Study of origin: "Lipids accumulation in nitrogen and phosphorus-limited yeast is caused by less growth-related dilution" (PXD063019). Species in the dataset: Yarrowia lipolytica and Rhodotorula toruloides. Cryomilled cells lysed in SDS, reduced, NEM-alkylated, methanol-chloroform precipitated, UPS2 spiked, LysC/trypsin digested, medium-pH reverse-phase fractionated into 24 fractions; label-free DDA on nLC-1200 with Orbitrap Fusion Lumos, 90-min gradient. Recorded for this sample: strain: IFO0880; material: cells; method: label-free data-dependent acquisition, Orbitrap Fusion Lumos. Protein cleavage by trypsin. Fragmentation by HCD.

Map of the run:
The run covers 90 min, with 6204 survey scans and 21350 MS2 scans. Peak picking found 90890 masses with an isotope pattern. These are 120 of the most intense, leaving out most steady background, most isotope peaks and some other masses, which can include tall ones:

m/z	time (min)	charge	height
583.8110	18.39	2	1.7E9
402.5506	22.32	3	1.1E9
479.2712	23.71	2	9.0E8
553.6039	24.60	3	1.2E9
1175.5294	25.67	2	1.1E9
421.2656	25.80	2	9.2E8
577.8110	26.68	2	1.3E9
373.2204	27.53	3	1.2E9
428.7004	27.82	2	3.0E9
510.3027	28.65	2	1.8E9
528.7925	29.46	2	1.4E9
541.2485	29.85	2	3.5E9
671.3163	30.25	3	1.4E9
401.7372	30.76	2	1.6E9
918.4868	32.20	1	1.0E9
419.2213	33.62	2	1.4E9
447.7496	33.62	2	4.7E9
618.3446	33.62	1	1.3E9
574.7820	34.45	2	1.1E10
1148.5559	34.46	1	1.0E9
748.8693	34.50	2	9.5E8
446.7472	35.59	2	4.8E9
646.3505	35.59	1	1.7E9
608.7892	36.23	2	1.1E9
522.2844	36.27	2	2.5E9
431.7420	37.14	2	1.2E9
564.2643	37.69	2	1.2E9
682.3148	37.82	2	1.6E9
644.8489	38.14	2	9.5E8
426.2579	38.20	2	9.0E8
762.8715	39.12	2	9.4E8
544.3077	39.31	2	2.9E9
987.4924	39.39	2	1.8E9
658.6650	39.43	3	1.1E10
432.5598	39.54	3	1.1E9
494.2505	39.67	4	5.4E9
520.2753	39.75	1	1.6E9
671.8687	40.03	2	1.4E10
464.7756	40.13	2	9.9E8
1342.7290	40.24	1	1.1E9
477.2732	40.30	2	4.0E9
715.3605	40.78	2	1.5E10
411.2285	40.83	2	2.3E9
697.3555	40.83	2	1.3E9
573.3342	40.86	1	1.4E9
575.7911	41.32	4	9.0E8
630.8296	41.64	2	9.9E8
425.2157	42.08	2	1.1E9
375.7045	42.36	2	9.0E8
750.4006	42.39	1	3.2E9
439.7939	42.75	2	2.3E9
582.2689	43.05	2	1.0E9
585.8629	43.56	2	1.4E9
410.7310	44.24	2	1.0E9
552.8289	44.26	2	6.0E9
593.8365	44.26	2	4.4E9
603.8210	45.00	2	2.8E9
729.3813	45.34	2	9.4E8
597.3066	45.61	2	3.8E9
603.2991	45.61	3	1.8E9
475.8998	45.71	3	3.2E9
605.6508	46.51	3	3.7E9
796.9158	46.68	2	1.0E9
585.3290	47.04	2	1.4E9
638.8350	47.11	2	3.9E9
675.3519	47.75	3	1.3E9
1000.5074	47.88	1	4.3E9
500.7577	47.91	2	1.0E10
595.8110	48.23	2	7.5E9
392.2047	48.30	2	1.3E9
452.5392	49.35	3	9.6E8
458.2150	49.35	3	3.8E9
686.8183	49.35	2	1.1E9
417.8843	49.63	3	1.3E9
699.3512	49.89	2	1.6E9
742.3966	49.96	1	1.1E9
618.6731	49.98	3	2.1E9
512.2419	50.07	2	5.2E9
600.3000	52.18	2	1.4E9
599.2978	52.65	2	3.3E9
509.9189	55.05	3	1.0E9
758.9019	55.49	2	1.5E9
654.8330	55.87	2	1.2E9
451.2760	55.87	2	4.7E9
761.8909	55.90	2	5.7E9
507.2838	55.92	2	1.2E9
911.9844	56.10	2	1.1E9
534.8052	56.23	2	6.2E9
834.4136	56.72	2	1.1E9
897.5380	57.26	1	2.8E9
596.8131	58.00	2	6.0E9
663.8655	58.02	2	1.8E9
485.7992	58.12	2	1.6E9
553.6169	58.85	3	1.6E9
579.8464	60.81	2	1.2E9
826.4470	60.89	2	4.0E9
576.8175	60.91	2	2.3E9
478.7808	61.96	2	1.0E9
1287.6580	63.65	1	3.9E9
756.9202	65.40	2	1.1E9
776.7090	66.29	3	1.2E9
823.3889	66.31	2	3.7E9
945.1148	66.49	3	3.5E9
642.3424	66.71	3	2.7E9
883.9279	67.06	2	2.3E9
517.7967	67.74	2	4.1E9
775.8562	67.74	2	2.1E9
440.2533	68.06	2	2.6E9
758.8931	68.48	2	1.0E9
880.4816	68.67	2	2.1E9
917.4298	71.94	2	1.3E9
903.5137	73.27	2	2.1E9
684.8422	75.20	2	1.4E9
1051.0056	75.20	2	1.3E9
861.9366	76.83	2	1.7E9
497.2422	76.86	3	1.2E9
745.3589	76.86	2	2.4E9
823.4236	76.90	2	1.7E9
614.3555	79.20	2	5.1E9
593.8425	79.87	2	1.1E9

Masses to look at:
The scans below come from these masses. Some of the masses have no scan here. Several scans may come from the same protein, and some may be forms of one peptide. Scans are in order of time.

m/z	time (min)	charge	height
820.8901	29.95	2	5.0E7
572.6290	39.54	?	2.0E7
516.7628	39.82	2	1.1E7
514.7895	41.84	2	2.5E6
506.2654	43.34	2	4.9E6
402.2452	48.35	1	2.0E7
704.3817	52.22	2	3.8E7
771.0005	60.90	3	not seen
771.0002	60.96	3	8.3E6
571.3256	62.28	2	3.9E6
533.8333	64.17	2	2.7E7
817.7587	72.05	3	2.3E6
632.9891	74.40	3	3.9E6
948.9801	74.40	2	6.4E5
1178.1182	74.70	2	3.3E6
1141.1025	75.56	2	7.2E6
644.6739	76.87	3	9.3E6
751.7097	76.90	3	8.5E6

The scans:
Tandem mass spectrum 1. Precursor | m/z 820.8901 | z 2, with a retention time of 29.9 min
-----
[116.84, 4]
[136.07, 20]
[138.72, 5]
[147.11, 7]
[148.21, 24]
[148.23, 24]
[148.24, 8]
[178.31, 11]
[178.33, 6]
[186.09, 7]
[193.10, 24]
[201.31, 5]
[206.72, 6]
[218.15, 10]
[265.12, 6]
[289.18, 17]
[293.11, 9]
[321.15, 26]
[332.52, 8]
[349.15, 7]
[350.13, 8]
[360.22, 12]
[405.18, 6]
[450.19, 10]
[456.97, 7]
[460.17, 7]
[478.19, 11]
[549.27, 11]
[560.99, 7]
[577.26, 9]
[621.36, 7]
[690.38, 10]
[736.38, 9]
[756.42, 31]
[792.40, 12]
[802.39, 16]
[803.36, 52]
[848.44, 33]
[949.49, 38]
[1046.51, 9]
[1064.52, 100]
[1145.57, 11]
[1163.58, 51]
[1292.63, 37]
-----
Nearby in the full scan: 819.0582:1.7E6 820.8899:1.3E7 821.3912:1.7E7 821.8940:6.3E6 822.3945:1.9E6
Peak assignments: {"136.07": "imm Y", "147.11": "y1", "186.09": "b3", "218.15": "y2", "265.12": "internal YE-CO", "289.18": "y3", "293.11": "internal YE", "321.15": "a4", "349.15": "b4", "350.13": "internal GYE", "360.22": "y4", "450.19": "a5", "460.17": "b5-H2O", "478.19": "b5", "549.27": "a6", "577.26": "b6", "690.38": "y7", "848.44": "y9", "949.49": "y10", "1046.51": "y11-H2O", "1064.52": "y11", "1145.57": "y12-H2O", "1163.58": "y12", "1292.63": "y13"}
Sequence: GAGYEVDTGTTQTAAAK
Match probability: 99%

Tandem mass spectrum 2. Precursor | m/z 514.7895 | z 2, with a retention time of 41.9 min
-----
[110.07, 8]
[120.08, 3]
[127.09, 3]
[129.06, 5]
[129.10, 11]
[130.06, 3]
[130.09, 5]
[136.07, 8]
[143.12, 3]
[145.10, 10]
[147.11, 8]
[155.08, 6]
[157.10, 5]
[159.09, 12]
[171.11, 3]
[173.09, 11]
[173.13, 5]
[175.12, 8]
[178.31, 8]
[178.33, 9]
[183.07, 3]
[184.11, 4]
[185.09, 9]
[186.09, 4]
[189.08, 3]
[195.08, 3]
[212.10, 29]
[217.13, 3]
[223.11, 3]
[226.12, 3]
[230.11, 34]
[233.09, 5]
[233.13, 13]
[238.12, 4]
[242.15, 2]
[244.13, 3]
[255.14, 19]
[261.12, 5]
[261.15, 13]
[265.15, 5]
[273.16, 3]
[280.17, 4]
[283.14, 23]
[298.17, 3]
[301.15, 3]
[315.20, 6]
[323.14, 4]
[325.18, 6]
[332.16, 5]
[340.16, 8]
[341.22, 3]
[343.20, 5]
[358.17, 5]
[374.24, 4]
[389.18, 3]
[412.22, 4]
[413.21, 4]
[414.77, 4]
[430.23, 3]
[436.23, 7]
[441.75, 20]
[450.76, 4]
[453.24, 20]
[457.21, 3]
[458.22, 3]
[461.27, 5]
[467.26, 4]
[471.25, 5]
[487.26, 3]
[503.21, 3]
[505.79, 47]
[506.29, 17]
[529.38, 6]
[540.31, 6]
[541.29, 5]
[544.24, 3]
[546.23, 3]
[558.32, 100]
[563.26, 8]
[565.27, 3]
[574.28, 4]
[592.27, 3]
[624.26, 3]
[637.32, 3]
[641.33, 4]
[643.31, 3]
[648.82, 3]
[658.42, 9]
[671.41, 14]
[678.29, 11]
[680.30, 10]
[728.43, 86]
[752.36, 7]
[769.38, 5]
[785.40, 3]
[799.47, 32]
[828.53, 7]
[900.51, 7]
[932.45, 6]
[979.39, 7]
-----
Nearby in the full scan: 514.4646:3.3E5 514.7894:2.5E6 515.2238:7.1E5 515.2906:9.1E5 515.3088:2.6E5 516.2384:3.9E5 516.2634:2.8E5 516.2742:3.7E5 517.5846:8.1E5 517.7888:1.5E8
Peak assignments: {"129.06": "b2", "129.10": "y1-H2O", "130.09": "y1-NH3", "143.12": "internal GL-CO", "145.10": "internal AT-CO", "147.11": "y1", "155.08": "internal AT-H2O", "157.10": "internal PS-CO", "171.11": "internal GL", "173.09": "internal AT", "185.09": "internal PS", "212.10": "b3-H2O", "230.11": "b3", "242.15": "internal AGL", "244.13": "y2-NH3", "261.15": "y2", "273.16": "a4", "280.17": "internal LPS-H2O", "283.14": "b4-H2O", "298.17": "internal LPS", "301.15": "b4", "340.16": "b5-H2O", "358.17": "b5", "374.24": "y3", "412.22": "internal PSLN", "441.75": "y9-H2O++", "450.76": "y9++", "453.24": "b6-H2O", "461.27": "y4", "471.25": "b6", "540.31": "y5-H2O", "541.29": "y5-NH3", "558.32": "y5", "637.32": "b8-H2O", "671.41": "y6", "728.43": "y7", "799.47": "y8", "900.51": "y9"}
Sequence: GATAGLPSLNK
Match probability: 99%

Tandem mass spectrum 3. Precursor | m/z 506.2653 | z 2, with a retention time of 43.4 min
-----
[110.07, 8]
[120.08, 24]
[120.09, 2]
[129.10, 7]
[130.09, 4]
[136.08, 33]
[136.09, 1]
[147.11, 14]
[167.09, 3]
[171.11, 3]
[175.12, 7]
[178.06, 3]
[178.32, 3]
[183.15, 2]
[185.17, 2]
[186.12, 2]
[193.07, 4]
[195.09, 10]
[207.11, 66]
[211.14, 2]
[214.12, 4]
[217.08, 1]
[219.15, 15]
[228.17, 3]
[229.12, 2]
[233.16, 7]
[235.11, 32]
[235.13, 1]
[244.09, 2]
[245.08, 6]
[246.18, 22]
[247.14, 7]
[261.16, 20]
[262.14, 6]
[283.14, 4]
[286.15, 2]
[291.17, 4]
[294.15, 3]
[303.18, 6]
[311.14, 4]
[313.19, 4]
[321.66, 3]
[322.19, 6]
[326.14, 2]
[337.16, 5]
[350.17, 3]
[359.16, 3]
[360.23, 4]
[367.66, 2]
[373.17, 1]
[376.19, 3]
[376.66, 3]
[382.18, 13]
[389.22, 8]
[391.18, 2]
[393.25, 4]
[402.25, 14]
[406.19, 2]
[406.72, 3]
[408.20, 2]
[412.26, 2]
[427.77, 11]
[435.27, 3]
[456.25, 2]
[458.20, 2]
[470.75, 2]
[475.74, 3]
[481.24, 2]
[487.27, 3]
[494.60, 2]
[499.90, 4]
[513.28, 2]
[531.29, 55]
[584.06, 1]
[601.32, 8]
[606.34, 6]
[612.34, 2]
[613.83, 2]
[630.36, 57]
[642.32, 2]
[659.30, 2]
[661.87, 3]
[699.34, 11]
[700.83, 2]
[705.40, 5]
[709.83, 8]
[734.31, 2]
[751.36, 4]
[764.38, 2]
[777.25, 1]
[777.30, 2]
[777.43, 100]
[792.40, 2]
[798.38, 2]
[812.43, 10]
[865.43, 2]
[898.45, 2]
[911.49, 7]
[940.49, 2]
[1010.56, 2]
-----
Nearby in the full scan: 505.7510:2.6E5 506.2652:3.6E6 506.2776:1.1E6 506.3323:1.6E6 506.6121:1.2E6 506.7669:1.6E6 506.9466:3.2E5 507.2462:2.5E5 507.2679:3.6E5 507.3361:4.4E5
Peak assignments: {"120.08": "imm F", "136.08": "imm Y", "175.12": "y1", "207.11": "a2", "219.15": "internal FV-CO", "229.12": "internal VE", "235.11": "b2", "247.14": "internal FV", "283.14": "internal YF-CO", "286.15": "y2-NH3", "303.18": "y2", "311.14": "internal YF", "376.19": "internal FVE", "382.18": "b3", "389.22": "y6++", "402.25": "y3", "470.75": "y7++", "481.24": "b4", "513.28": "y4-H2O", "531.29": "y4", "630.36": "y5", "777.43": "y6", "940.49": "y7"}
Sequence: AYFVEVQR
Match probability: 99%
Likely also present: GHVNVVVIGHVDSGK, 3+, precursor 506.28. Ions: y1 147.11, b2 195.09, y3 291.17, b3 294.15, y4 406.19, b4 408.20, b6 606.34, y6 642.32, y7 699.34, b7 705.40, y8 812.43, y9 911.49

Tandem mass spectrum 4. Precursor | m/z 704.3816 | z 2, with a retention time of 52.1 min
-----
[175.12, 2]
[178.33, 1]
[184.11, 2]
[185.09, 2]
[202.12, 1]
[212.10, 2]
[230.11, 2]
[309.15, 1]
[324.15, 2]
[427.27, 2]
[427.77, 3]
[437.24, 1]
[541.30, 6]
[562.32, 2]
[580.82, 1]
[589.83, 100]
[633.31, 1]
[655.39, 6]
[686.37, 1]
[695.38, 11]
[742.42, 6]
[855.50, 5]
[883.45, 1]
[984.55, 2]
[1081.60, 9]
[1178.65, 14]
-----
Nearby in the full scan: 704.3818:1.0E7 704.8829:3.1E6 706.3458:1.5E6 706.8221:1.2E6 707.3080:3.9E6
Peak assignments: {"175.12": "y1", "185.09": "internal SP", "202.12": "a2", "212.10": "b2-H2O", "230.11": "b2", "309.15": "b3-H2O", "324.15": "internal PPE", "437.24": "internal PPEL", "541.30": "y10++", "589.83": "y11++", "655.39": "y6", "695.38": "prec-H2O++", "742.42": "y7", "855.50": "y8", "984.55": "y9", "1081.60": "y10", "1178.65": "y11"}
Sequence: QTPPELSPQALAR
Match probability: 99%

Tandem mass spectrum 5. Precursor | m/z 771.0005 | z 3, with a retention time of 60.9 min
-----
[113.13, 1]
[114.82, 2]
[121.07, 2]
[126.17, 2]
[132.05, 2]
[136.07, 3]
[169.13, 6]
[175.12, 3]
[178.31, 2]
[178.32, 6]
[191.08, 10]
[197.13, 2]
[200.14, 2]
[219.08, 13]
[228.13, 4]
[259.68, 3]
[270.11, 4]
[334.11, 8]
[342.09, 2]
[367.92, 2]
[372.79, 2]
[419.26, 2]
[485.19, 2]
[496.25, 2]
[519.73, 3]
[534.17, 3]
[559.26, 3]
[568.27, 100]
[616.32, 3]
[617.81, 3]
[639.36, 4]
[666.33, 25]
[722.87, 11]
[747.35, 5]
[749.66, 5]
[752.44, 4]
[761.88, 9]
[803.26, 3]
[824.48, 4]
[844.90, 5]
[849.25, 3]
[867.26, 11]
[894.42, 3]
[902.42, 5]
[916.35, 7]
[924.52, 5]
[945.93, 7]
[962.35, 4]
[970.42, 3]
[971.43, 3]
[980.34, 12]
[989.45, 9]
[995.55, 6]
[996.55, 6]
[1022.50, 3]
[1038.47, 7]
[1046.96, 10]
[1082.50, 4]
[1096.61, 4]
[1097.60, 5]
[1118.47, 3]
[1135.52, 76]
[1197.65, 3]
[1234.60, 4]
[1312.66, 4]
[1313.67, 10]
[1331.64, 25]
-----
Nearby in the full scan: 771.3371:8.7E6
Peak assignments: {"169.13": "internal PV-CO", "175.12": "y1", "191.08": "a2", "197.13": "internal PV", "219.08": "b2", "270.11": "b3-CH4SO", "334.11": "b3", "496.25": "y4", "519.73": "y9++", "559.26": "y10-H2O++", "568.27": "y10++", "617.81": "y11++", "666.33": "y12++", "722.87": "y13++", "747.35": "y6", "749.66": "prec-CH4SO+++", "844.90": "y15++", "849.25": "b8-H2O", "867.26": "b8", "894.42": "y7", "902.42": "y16++", "916.35": "b9-CH4SO", "945.93": "y17++", "962.35": "b9-H2O", "980.34": "b9", "989.45": "y18++", "1038.47": "y9", "1046.96": "y19++", "1135.52": "y10", "1234.60": "y11", "1331.64": "y12"}
Sequence: M(+15.99)ADSSDDELPVPGSFHNFSSR
Match probability: 99%

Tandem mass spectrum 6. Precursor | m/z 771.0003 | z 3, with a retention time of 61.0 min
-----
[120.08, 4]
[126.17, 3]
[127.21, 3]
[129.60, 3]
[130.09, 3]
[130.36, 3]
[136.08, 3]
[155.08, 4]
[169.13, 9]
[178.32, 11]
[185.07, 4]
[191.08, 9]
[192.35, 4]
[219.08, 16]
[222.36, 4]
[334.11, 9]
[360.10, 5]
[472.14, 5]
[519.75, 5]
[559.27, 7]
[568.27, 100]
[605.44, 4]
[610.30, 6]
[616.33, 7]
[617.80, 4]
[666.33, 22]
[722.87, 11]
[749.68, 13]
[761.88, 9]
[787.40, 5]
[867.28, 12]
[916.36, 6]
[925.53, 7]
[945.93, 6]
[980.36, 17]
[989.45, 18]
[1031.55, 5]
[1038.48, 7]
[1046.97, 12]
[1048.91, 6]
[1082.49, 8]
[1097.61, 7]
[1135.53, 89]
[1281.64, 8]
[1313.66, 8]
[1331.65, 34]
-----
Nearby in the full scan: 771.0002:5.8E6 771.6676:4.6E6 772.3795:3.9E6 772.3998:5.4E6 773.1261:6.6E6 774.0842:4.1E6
Same precursor as scan 5 and at about the same time. Recurring here: scan 5's y10++, y11++, y12, y12++, y13++, y17++, y18++ and y19++.
Peak assignments: {"120.08": "imm F", "155.08": "b2-CH4SO", "191.08": "a2", "219.08": "b2", "334.11": "b3", "360.10": "internal DDE", "519.75": "y9++", "559.27": "y10-H2O++", "568.27": "y10++", "610.30": "y5", "617.80": "y11++", "666.33": "y12++", "722.87": "y13++", "749.68": "prec-CH4SO+++", "787.40": "y14++", "867.28": "b8", "916.36": "b9-CH4SO", "945.93": "y17++", "980.36": "b9", "989.45": "y18++", "1038.48": "y9", "1046.97": "y19++", "1082.49": "y20++", "1135.53": "y10", "1313.66": "y12-H2O", "1331.65": "y12"}
Sequence: M(+15.99)ADSSDDELPVPGSFHNFSSR
Match probability: 99%

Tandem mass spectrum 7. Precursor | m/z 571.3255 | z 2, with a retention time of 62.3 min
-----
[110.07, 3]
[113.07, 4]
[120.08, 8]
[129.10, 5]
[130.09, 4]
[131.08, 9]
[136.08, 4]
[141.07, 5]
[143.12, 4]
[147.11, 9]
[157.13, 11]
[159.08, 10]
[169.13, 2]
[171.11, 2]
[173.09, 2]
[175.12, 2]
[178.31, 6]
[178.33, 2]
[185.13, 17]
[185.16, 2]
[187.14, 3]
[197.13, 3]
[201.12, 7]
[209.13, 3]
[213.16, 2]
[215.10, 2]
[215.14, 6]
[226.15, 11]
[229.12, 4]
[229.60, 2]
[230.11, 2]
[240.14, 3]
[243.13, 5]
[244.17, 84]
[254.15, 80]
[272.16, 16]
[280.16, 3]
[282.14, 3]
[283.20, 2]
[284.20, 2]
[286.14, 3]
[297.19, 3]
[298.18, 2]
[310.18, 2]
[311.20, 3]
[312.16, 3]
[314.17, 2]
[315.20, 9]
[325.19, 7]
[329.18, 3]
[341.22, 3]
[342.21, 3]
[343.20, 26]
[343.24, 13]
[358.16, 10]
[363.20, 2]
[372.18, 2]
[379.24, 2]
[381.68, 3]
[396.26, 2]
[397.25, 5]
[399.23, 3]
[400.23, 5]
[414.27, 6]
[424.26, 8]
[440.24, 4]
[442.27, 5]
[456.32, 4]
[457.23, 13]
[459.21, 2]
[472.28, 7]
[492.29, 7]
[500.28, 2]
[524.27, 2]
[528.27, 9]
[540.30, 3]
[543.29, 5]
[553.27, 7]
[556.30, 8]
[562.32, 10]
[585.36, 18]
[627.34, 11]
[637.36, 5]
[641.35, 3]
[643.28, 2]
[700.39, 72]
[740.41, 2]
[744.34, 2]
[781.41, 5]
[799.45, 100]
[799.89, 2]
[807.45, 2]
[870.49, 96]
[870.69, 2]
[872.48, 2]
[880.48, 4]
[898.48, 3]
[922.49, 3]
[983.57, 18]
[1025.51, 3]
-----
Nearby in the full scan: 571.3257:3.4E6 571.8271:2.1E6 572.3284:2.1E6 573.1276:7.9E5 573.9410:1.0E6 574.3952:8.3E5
Peak assignments: {"129.10": "y1-H2O", "130.09": "y1-NH3", "131.08": "a2", "141.07": "b2-H2O", "143.12": "internal AV-CO", "147.11": "y1", "157.13": "internal LA-CO", "159.08": "b2", "169.13": "internal VP-CO", "171.11": "internal AV", "185.13": "internal LA", "187.14": "internal TL-CO", "197.13": "internal VP", "201.12": "internal DL-CO", "215.10": "internal VD", "215.14": "internal TL", "226.15": "y2-H2O", "229.12": "internal DL", "243.13": "internal LE", "244.17": "y2", "254.15": "b3-H2O", "272.16": "b3", "284.20": "internal LAV", "286.14": "internal AVD", "315.20": "a4", "325.19": "b4-H2O", "343.20": "b4", "343.24": "y3", "358.16": "internal DLE", "399.23": "internal LAVD", "400.23": "y7++", "414.27": "a5", "424.26": "b5-H2O", "442.27": "b5", "457.23": "internal VDLE", "472.28": "y4", "492.29": "y9++", "562.32": "prec-H2O++", "585.36": "y5", "700.39": "y6", "781.41": "b8-H2O", "799.45": "y7", "870.49": "y8", "880.48": "b9-H2O", "983.57": "y9"}
Sequence: GTLAVDLEVPK
Match probability: 99%

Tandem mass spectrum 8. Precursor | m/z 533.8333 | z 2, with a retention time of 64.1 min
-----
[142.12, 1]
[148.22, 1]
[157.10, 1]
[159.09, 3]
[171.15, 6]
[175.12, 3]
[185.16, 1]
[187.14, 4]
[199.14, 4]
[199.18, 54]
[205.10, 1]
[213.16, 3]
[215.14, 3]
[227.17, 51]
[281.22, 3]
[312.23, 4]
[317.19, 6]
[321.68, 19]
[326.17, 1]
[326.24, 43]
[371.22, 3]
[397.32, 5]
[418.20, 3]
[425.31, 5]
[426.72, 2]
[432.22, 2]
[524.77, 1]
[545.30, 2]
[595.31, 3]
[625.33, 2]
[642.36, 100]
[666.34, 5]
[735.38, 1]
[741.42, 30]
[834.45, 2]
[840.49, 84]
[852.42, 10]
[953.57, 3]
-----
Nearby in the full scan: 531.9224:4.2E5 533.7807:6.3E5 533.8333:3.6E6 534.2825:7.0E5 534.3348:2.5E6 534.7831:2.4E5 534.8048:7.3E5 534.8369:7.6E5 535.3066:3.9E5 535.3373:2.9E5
Peak assignments: {"171.15": "internal VV-CO", "175.12": "y1", "185.16": "internal IV-CO", "199.14": "internal VV", "199.18": "a2", "213.16": "internal IV", "227.17": "b2", "312.23": "internal IVV", "317.19": "y3", "321.68": "y6++", "326.17": "internal PLD", "326.24": "b3", "371.22": "y7++", "397.32": "a4", "425.31": "b4", "432.22": "y4", "545.30": "y5", "625.33": "y6-NH3", "642.36": "y6", "741.42": "y7", "840.49": "y8"}
Sequence: IIVVPLDAAR
Match probability: 99%

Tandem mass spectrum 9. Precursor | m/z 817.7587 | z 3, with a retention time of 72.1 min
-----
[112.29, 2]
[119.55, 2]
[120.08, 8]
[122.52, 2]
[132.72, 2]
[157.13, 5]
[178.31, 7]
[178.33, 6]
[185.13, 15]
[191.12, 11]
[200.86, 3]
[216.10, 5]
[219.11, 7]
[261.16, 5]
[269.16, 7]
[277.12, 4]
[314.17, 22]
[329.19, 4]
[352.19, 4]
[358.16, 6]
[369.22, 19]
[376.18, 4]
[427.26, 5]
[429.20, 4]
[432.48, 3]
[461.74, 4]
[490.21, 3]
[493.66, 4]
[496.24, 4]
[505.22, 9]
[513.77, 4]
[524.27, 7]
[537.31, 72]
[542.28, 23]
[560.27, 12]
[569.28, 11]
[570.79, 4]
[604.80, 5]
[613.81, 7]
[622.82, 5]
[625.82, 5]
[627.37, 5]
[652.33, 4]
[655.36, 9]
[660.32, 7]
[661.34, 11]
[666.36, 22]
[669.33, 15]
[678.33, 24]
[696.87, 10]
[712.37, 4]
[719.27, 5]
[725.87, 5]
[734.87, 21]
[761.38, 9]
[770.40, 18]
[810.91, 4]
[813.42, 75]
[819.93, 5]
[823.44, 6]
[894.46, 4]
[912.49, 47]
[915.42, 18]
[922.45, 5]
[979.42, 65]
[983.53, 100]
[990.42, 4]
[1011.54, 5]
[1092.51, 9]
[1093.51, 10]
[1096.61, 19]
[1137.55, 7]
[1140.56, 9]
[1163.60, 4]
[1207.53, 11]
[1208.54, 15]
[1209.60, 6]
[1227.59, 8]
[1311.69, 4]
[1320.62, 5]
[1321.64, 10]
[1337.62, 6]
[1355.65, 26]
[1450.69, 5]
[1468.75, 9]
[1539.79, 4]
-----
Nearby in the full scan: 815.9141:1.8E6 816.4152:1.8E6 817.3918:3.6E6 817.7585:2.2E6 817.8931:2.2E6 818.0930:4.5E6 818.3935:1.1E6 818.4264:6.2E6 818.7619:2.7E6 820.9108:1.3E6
Peak assignments: {"120.08": "imm F", "191.12": "a2", "216.10": "internal SQ", "219.11": "b2", "269.16": "y5++", "277.12": "internal FE", "352.19": "y3-NH3", "369.22": "y3", "537.31": "y5", "570.79": "b11++", "666.36": "y6", "669.33": "b13-H2O++", "678.33": "b13++", "712.37": "y13-NH3++", "725.87": "b14-H2O++", "734.87": "b14++", "761.38": "b15-H2O++", "770.40": "b15++", "810.91": "b16-H2O++", "813.42": "y7", "819.93": "b16++", "823.44": "b8", "912.49": "y8", "983.53": "y9", "1011.54": "b10", "1096.61": "y10", "1140.56": "b11", "1209.60": "b12-H2O", "1227.59": "b12", "1311.69": "y12", "1337.62": "b13-H2O", "1355.65": "b13", "1468.75": "b14", "1539.79": "b15"}
Sequence: AFPLHSGLSTESQIAVFEPAPPR
Match probability: 99%
Likely also present: LAELDIPM(+15.99)MVEDNK, 2+, precursor 817.39. Ions: b2 185.13, y2 261.16, b3 314.17, y3 376.18, b4 427.26, y4 505.22, b5 542.28, y8 979.42, y10 1207.53, y11 1320.62

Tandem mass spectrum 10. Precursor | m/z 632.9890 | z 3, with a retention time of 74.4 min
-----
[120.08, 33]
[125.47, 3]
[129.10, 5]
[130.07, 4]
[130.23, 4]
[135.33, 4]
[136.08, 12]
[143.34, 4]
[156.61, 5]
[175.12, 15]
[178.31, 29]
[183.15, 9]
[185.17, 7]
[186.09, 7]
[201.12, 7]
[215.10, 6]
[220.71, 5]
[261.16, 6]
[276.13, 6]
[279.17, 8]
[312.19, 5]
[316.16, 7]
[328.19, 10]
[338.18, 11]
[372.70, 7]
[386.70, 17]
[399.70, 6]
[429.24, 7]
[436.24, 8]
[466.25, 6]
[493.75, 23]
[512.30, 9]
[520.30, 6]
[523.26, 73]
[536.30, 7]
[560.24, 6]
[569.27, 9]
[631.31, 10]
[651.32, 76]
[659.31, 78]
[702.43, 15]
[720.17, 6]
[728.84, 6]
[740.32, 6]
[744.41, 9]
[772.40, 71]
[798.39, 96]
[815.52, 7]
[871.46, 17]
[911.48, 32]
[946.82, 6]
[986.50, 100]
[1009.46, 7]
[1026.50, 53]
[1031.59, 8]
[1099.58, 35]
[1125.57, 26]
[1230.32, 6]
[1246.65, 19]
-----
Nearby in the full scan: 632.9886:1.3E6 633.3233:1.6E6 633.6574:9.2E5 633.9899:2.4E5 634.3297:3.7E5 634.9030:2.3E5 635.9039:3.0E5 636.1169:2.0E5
Peak assignments: {"120.08": "imm F", "136.08": "imm Y", "175.12": "y1", "186.09": "internal QG", "215.10": "internal VD", "276.13": "internal FQ", "328.19": "internal IVD", "338.18": "y2", "386.70": "b7++", "399.70": "y6++", "436.24": "b8++", "493.75": "b9++", "523.26": "y4", "560.24": "b5", "631.31": "a6", "651.32": "y5", "659.31": "b6", "772.40": "b7", "798.39": "y6", "871.46": "b8", "911.48": "y7", "986.50": "b9", "1026.50": "y8", "1099.58": "b10", "1125.57": "y9", "1246.65": "b11"}
Sequence: SRNDSVIVDLFQGQYR
Match probability: 99%

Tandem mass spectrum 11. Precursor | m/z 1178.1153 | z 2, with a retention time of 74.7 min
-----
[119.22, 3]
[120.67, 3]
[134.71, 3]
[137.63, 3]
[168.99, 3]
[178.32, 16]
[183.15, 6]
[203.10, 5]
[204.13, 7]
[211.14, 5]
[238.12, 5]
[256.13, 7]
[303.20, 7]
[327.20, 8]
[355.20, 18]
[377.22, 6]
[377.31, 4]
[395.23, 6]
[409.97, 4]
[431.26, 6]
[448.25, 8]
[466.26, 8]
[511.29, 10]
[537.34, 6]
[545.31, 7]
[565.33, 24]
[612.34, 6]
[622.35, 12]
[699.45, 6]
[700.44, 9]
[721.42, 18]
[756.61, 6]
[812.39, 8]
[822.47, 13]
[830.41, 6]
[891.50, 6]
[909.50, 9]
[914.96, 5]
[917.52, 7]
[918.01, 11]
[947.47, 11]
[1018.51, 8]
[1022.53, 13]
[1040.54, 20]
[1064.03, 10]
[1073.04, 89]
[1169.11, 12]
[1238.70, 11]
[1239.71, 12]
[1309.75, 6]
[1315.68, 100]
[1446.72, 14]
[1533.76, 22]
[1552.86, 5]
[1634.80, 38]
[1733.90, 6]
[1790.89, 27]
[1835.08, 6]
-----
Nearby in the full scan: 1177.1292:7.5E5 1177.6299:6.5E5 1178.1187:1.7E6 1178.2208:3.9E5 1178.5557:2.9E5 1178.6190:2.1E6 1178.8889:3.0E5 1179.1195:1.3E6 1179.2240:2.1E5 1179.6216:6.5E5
Peak assignments: {"183.15": "a2", "204.13": "y2", "211.14": "b2", "238.12": "internal PSA-H2O", "256.13": "internal PSA", "303.20": "y3", "327.20": "internal AVGV", "355.20": "internal PSAV", "377.22": "b4-H2O", "395.23": "b4", "431.26": "y5", "448.25": "b5-H2O", "466.26": "b5", "511.29": "internal PSAVGV", "537.34": "a6", "545.31": "y6", "565.33": "b6", "622.35": "b7", "721.42": "b8", "822.47": "b9", "891.50": "b10-H2O", "909.50": "b10", "947.47": "y10", "1018.51": "y11", "1022.53": "b11-H2O", "1040.54": "b11", "1064.03": "y23-H2O++", "1073.04": "y23++", "1169.11": "prec-H2O++", "1315.68": "y14", "1446.72": "y15", "1533.76": "y16", "1634.80": "y17", "1790.89": "y19"}
Sequence: PLPSAVGVTSMPSLASSEVNGAVGK
Match probability: 99%

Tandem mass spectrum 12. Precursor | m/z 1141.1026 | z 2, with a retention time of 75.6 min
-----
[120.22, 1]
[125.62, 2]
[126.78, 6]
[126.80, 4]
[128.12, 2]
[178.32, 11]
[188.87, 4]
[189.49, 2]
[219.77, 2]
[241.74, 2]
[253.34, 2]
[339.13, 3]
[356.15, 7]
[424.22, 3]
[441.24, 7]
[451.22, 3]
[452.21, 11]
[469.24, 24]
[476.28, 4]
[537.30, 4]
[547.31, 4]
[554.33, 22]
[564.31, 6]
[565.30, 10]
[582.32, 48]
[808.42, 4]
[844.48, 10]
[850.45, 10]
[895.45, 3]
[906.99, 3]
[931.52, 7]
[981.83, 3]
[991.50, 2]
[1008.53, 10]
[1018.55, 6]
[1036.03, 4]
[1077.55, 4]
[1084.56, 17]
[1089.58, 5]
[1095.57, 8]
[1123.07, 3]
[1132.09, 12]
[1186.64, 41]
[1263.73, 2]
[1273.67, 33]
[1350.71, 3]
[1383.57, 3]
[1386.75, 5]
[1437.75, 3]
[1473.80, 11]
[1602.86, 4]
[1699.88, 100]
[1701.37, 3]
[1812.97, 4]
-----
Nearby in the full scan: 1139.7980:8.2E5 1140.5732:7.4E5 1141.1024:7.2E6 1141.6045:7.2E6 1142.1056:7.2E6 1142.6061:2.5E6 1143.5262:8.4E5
Peak assignments: {"356.15": "internal PGSN", "441.24": "a5", "451.22": "b5-H2O", "452.21": "b5-NH3", "469.24": "b5", "476.28": "y4", "547.31": "y5", "554.33": "a6", "564.31": "b6-H2O", "565.30": "b6-NH3", "582.32": "b6", "808.42": "b8", "844.48": "y8", "850.45": "y17++", "895.45": "b9", "906.99": "y18++", "931.52": "y9", "991.50": "b10-NH3", "1008.53": "b10", "1018.55": "y10", "1036.03": "y21++", "1077.55": "b11-H2O", "1084.56": "y22++", "1089.58": "y11", "1095.57": "b11", "1132.09": "prec-H2O++", "1186.64": "y12", "1273.67": "y13", "1350.71": "b14", "1386.75": "y14", "1473.80": "y15", "1699.88": "y17", "1812.97": "y18"}
Sequence: LPGSNIPESLSPASSPSLASLTR
Match probability: 99%

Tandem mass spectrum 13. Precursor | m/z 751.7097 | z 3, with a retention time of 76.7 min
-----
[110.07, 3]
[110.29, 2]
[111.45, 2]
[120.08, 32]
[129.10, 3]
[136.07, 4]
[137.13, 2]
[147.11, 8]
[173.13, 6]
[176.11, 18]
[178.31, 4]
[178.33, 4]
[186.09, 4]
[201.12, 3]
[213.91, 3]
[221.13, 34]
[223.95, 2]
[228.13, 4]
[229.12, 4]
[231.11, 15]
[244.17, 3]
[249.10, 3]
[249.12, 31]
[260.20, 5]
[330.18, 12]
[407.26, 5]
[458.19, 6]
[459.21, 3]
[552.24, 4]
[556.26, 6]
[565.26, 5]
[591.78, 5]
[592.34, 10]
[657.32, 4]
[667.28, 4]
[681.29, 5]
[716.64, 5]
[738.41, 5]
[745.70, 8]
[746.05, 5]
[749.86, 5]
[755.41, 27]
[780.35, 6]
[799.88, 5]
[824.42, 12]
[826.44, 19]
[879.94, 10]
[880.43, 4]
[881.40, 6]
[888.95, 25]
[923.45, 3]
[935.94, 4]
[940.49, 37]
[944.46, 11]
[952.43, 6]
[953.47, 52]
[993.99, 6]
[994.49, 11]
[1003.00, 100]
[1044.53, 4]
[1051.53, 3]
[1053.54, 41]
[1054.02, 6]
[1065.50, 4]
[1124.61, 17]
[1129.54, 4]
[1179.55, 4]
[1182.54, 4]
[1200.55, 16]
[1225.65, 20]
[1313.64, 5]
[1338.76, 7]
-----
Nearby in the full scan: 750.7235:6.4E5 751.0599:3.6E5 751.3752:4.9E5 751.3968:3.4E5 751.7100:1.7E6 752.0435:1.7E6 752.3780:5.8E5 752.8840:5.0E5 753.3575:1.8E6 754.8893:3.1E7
Peak assignments: {"110.07": "imm H", "120.08": "imm F", "129.10": "y1-H2O", "136.07": "imm Y", "147.11": "y1", "173.13": "internal TV-CO", "186.09": "internal NA", "201.12": "internal TV", "221.13": "a2", "228.13": "internal LN", "229.12": "internal VE", "231.11": "b2-H2O", "249.12": "b2", "260.20": "y2", "330.18": "b3-H2O", "407.26": "y3", "458.19": "b8++", "556.26": "b10-H2O++", "565.26": "b10++", "591.78": "b11-H2O++", "592.34": "y5", "657.32": "b12++", "738.41": "y13++", "745.70": "prec-H2O+++", "746.05": "prec-NH3+++", "749.86": "b14++", "755.41": "y6", "824.42": "y15++", "826.44": "y7", "879.94": "y16-H2O++", "880.43": "y16-NH3++", "888.95": "y16++", "923.45": "y8-NH3", "940.49": "y8", "944.46": "y17-H2O++", "953.47": "y17++", "993.99": "y18-H2O++", "994.49": "y18-NH3++", "1003.00": "y18++", "1044.53": "y19-H2O++", "1053.54": "y19++", "1054.02": "b19++", "1124.61": "y10", "1129.54": "b10", "1182.54": "b11-H2O", "1200.55": "b11", "1225.65": "y11", "1313.64": "b12", "1338.76": "y12"}
Sequence: FTVEEGDHLTALNAYNAFIK
Match probability: 99%

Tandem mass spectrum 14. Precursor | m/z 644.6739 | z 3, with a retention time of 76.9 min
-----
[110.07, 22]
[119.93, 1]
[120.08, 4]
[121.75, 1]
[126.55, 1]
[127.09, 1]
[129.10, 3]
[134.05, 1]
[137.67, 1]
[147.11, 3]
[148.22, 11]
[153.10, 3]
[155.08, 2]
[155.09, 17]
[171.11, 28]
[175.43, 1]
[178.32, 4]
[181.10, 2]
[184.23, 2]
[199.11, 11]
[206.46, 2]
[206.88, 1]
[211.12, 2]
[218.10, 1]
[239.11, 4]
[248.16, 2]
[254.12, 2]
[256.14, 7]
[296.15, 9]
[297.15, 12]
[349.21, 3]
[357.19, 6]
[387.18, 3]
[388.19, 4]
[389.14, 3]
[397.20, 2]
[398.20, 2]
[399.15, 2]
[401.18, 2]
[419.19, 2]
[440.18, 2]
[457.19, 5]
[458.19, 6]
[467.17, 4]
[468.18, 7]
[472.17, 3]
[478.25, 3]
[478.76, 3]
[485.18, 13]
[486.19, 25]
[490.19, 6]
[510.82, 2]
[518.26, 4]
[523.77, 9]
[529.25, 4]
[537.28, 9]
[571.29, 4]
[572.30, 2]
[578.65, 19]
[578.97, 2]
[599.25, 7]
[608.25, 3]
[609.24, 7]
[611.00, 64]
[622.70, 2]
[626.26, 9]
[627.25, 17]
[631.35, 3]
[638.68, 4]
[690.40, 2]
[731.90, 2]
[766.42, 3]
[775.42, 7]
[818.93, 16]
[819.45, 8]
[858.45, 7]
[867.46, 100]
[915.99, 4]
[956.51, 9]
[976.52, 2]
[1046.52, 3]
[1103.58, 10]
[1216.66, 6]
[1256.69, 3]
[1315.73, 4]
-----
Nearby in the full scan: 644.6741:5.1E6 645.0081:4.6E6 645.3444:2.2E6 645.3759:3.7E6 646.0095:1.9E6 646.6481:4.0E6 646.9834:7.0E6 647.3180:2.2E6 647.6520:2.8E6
Peak assignments: {"110.07": "imm H", "120.08": "imm F", "129.10": "y1-H2O", "147.11": "y1", "171.11": "a2", "181.10": "b2-H2O", "199.11": "b2", "248.16": "y2", "349.21": "y3", "419.19": "internal PSSF", "478.25": "y4", "478.76": "y8++", "518.26": "internal PSSFV", "578.65": "y15+++", "611.00": "y16+++", "631.35": "internal PSSFVI", "638.68": "prec-H2O+++", "690.40": "y6", "731.90": "y12++", "766.42": "y13-H2O++", "775.42": "y13++", "818.93": "y14++", "819.45": "y7", "858.45": "y15-H2O++", "867.46": "y15++", "915.99": "y16++", "956.51": "y8", "976.52": "b9", "1103.58": "y9", "1216.66": "y10", "1315.73": "y11"}
Sequence: TPPSSFVIFHEVIETTK
Match probability: 99%

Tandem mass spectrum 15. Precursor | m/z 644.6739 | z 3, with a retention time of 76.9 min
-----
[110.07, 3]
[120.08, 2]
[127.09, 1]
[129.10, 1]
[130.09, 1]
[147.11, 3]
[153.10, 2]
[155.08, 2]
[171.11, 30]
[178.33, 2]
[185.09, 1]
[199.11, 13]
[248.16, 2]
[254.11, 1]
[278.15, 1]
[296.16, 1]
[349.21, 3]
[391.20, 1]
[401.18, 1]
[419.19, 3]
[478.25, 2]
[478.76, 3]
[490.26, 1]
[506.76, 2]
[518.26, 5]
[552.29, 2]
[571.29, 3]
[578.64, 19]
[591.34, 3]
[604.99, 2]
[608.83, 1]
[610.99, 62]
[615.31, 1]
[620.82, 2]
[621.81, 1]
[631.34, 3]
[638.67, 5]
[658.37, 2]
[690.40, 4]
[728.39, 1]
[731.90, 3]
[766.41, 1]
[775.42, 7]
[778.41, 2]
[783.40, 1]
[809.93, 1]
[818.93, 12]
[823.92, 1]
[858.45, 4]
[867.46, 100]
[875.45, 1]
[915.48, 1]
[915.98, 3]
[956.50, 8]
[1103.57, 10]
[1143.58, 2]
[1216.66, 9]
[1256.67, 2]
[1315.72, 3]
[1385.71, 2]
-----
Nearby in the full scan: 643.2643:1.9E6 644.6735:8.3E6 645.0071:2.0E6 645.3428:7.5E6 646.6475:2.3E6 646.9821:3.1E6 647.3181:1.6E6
The same precursor as scan 14 and at about the same time. Recurring here: that scan's y11, y12++, y13++, y14++, y15++, y15+++, y16++ and y16+++.
Peak assignments: {"110.07": "imm H", "120.08": "imm F", "129.10": "y1-H2O", "130.09": "y1-NH3", "147.11": "y1", "171.11": "a2", "185.09": "internal PS", "199.11": "b2", "248.16": "y2", "278.15": "b3-H2O", "296.16": "b3", "349.21": "y3", "419.19": "internal PSSF", "478.25": "y4", "478.76": "y8++", "518.26": "internal PSSFV", "552.29": "y9++", "578.64": "y15+++", "591.34": "y5", "608.83": "y10++", "610.99": "y16+++", "615.31": "internal PPSSFV", "621.81": "b11++", "631.34": "internal PSSFVI", "638.67": "prec-H2O+++", "658.37": "y11++", "690.40": "y6", "731.90": "y12++", "766.41": "y13-H2O++", "775.42": "y13++", "783.40": "b14-H2O++", "809.93": "y14-H2O++", "818.93": "y14++", "858.45": "y15-H2O++", "867.46": "y15++", "915.98": "y16++", "956.50": "y8", "1103.57": "y9", "1216.66": "y10", "1315.72": "y11"}
Sequence: TPPSSFVIFHEVIETTK
Match probability: 99%

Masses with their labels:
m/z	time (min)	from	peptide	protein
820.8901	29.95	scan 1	GAGYEVDTGTTQTAAAK	DNA-directed RNA polymerases I and III subunit RPAC1 (A0A0K3CPU6)
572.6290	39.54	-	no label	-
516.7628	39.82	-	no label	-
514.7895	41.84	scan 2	GATAGLPSLNK	BY PROTMAP: gi|472587131|gb|EMS24630.1| kynurenine/2-aminoadipate aminotransferase [Rhodosporidium toruloides NP11] gi|647394683|emb|CDR35916.1| RHTO0S01e10088g1_1 [Rhodosporidium toruloides] (A0A0K3CA58)
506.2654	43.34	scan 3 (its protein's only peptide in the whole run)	AYFVEVQR	RHTO0S18e01684g1_1 (A0A061BN77) (rests on one peptide)
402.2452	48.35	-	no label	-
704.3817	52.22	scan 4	QTPPELSPQALAR	DNA-directed RNA polymerases I and III subunit RPAC1 (A0A0K3CPU6)
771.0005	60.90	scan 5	M(+15.99)ADSSDDELPVPGSFHNFSSR	ubiquitinyl hydrolase 1 (A0A0K3C7S1)
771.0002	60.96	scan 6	M(+15.99)ADSSDDELPVPGSFHNFSSR	ubiquitinyl hydrolase 1 (A0A0K3C7S1)
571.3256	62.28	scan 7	GTLAVDLEVPK	ubiquitinyl hydrolase 1 (A0A0K3C7S1)
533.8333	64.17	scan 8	IIVVPLDAAR	ubiquitinyl hydrolase 1 (A0A0K3C7S1)
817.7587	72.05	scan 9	AFPLHSGLSTESQIAVFEPAPPR	RNA helicase (A0A0K3CEK2)
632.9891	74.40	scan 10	SRNDSVIVDLFQGQYR	ubiquitinyl hydrolase 1 (A0A0K3C7S1)
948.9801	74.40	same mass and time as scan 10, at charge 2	SRNDSVIVDLFQGQYR	ubiquitinyl hydrolase 1 (A0A0K3C7S1)
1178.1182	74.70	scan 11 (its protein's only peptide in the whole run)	PLPSAVGVTSMPSLASSEVNGAVGK	Uncharacterized protein (A0A0K3CI94) (rests on one peptide)
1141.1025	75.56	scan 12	LPGSNIPESLSPASSPSLASLTR	ubiquitinyl hydrolase 1 (A0A0K3C7S1)
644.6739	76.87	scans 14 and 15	TPPSSFVIFHEVIETTK	RNA helicase (A0A0K3CEK2)
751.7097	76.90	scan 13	FTVEEGDHLTALNAYNAFIK	RNA helicase (A0A0K3CEK2)

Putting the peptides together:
- Scans 1 and 4: 2 peptides of DNA-directed RNA polymerases I and III subunit RPAC1 (FGENESH: predicted gene_13.171, A0A0K3CPU6). These scans cover residues 436-452 and 472-484 of its 797 residues.
- Scans 5, 6, 7, 8, 10 and 12: 5 peptides of ubiquitinyl hydrolase 1 (FGENESH: predicted gene_1.391, A0A0K3C7S1). These scans cover residues 2-24, 620-635, 670-690 and 1326-1346 of its 1438 residues.
- Scans 9, 13, 14 and 15: 3 peptides of RNA helicase (FGENESH: predicted gene_7.395, A0A0K3CEK2). These scans cover residues 334-356, 560-579 and 671-687 of its 716 residues.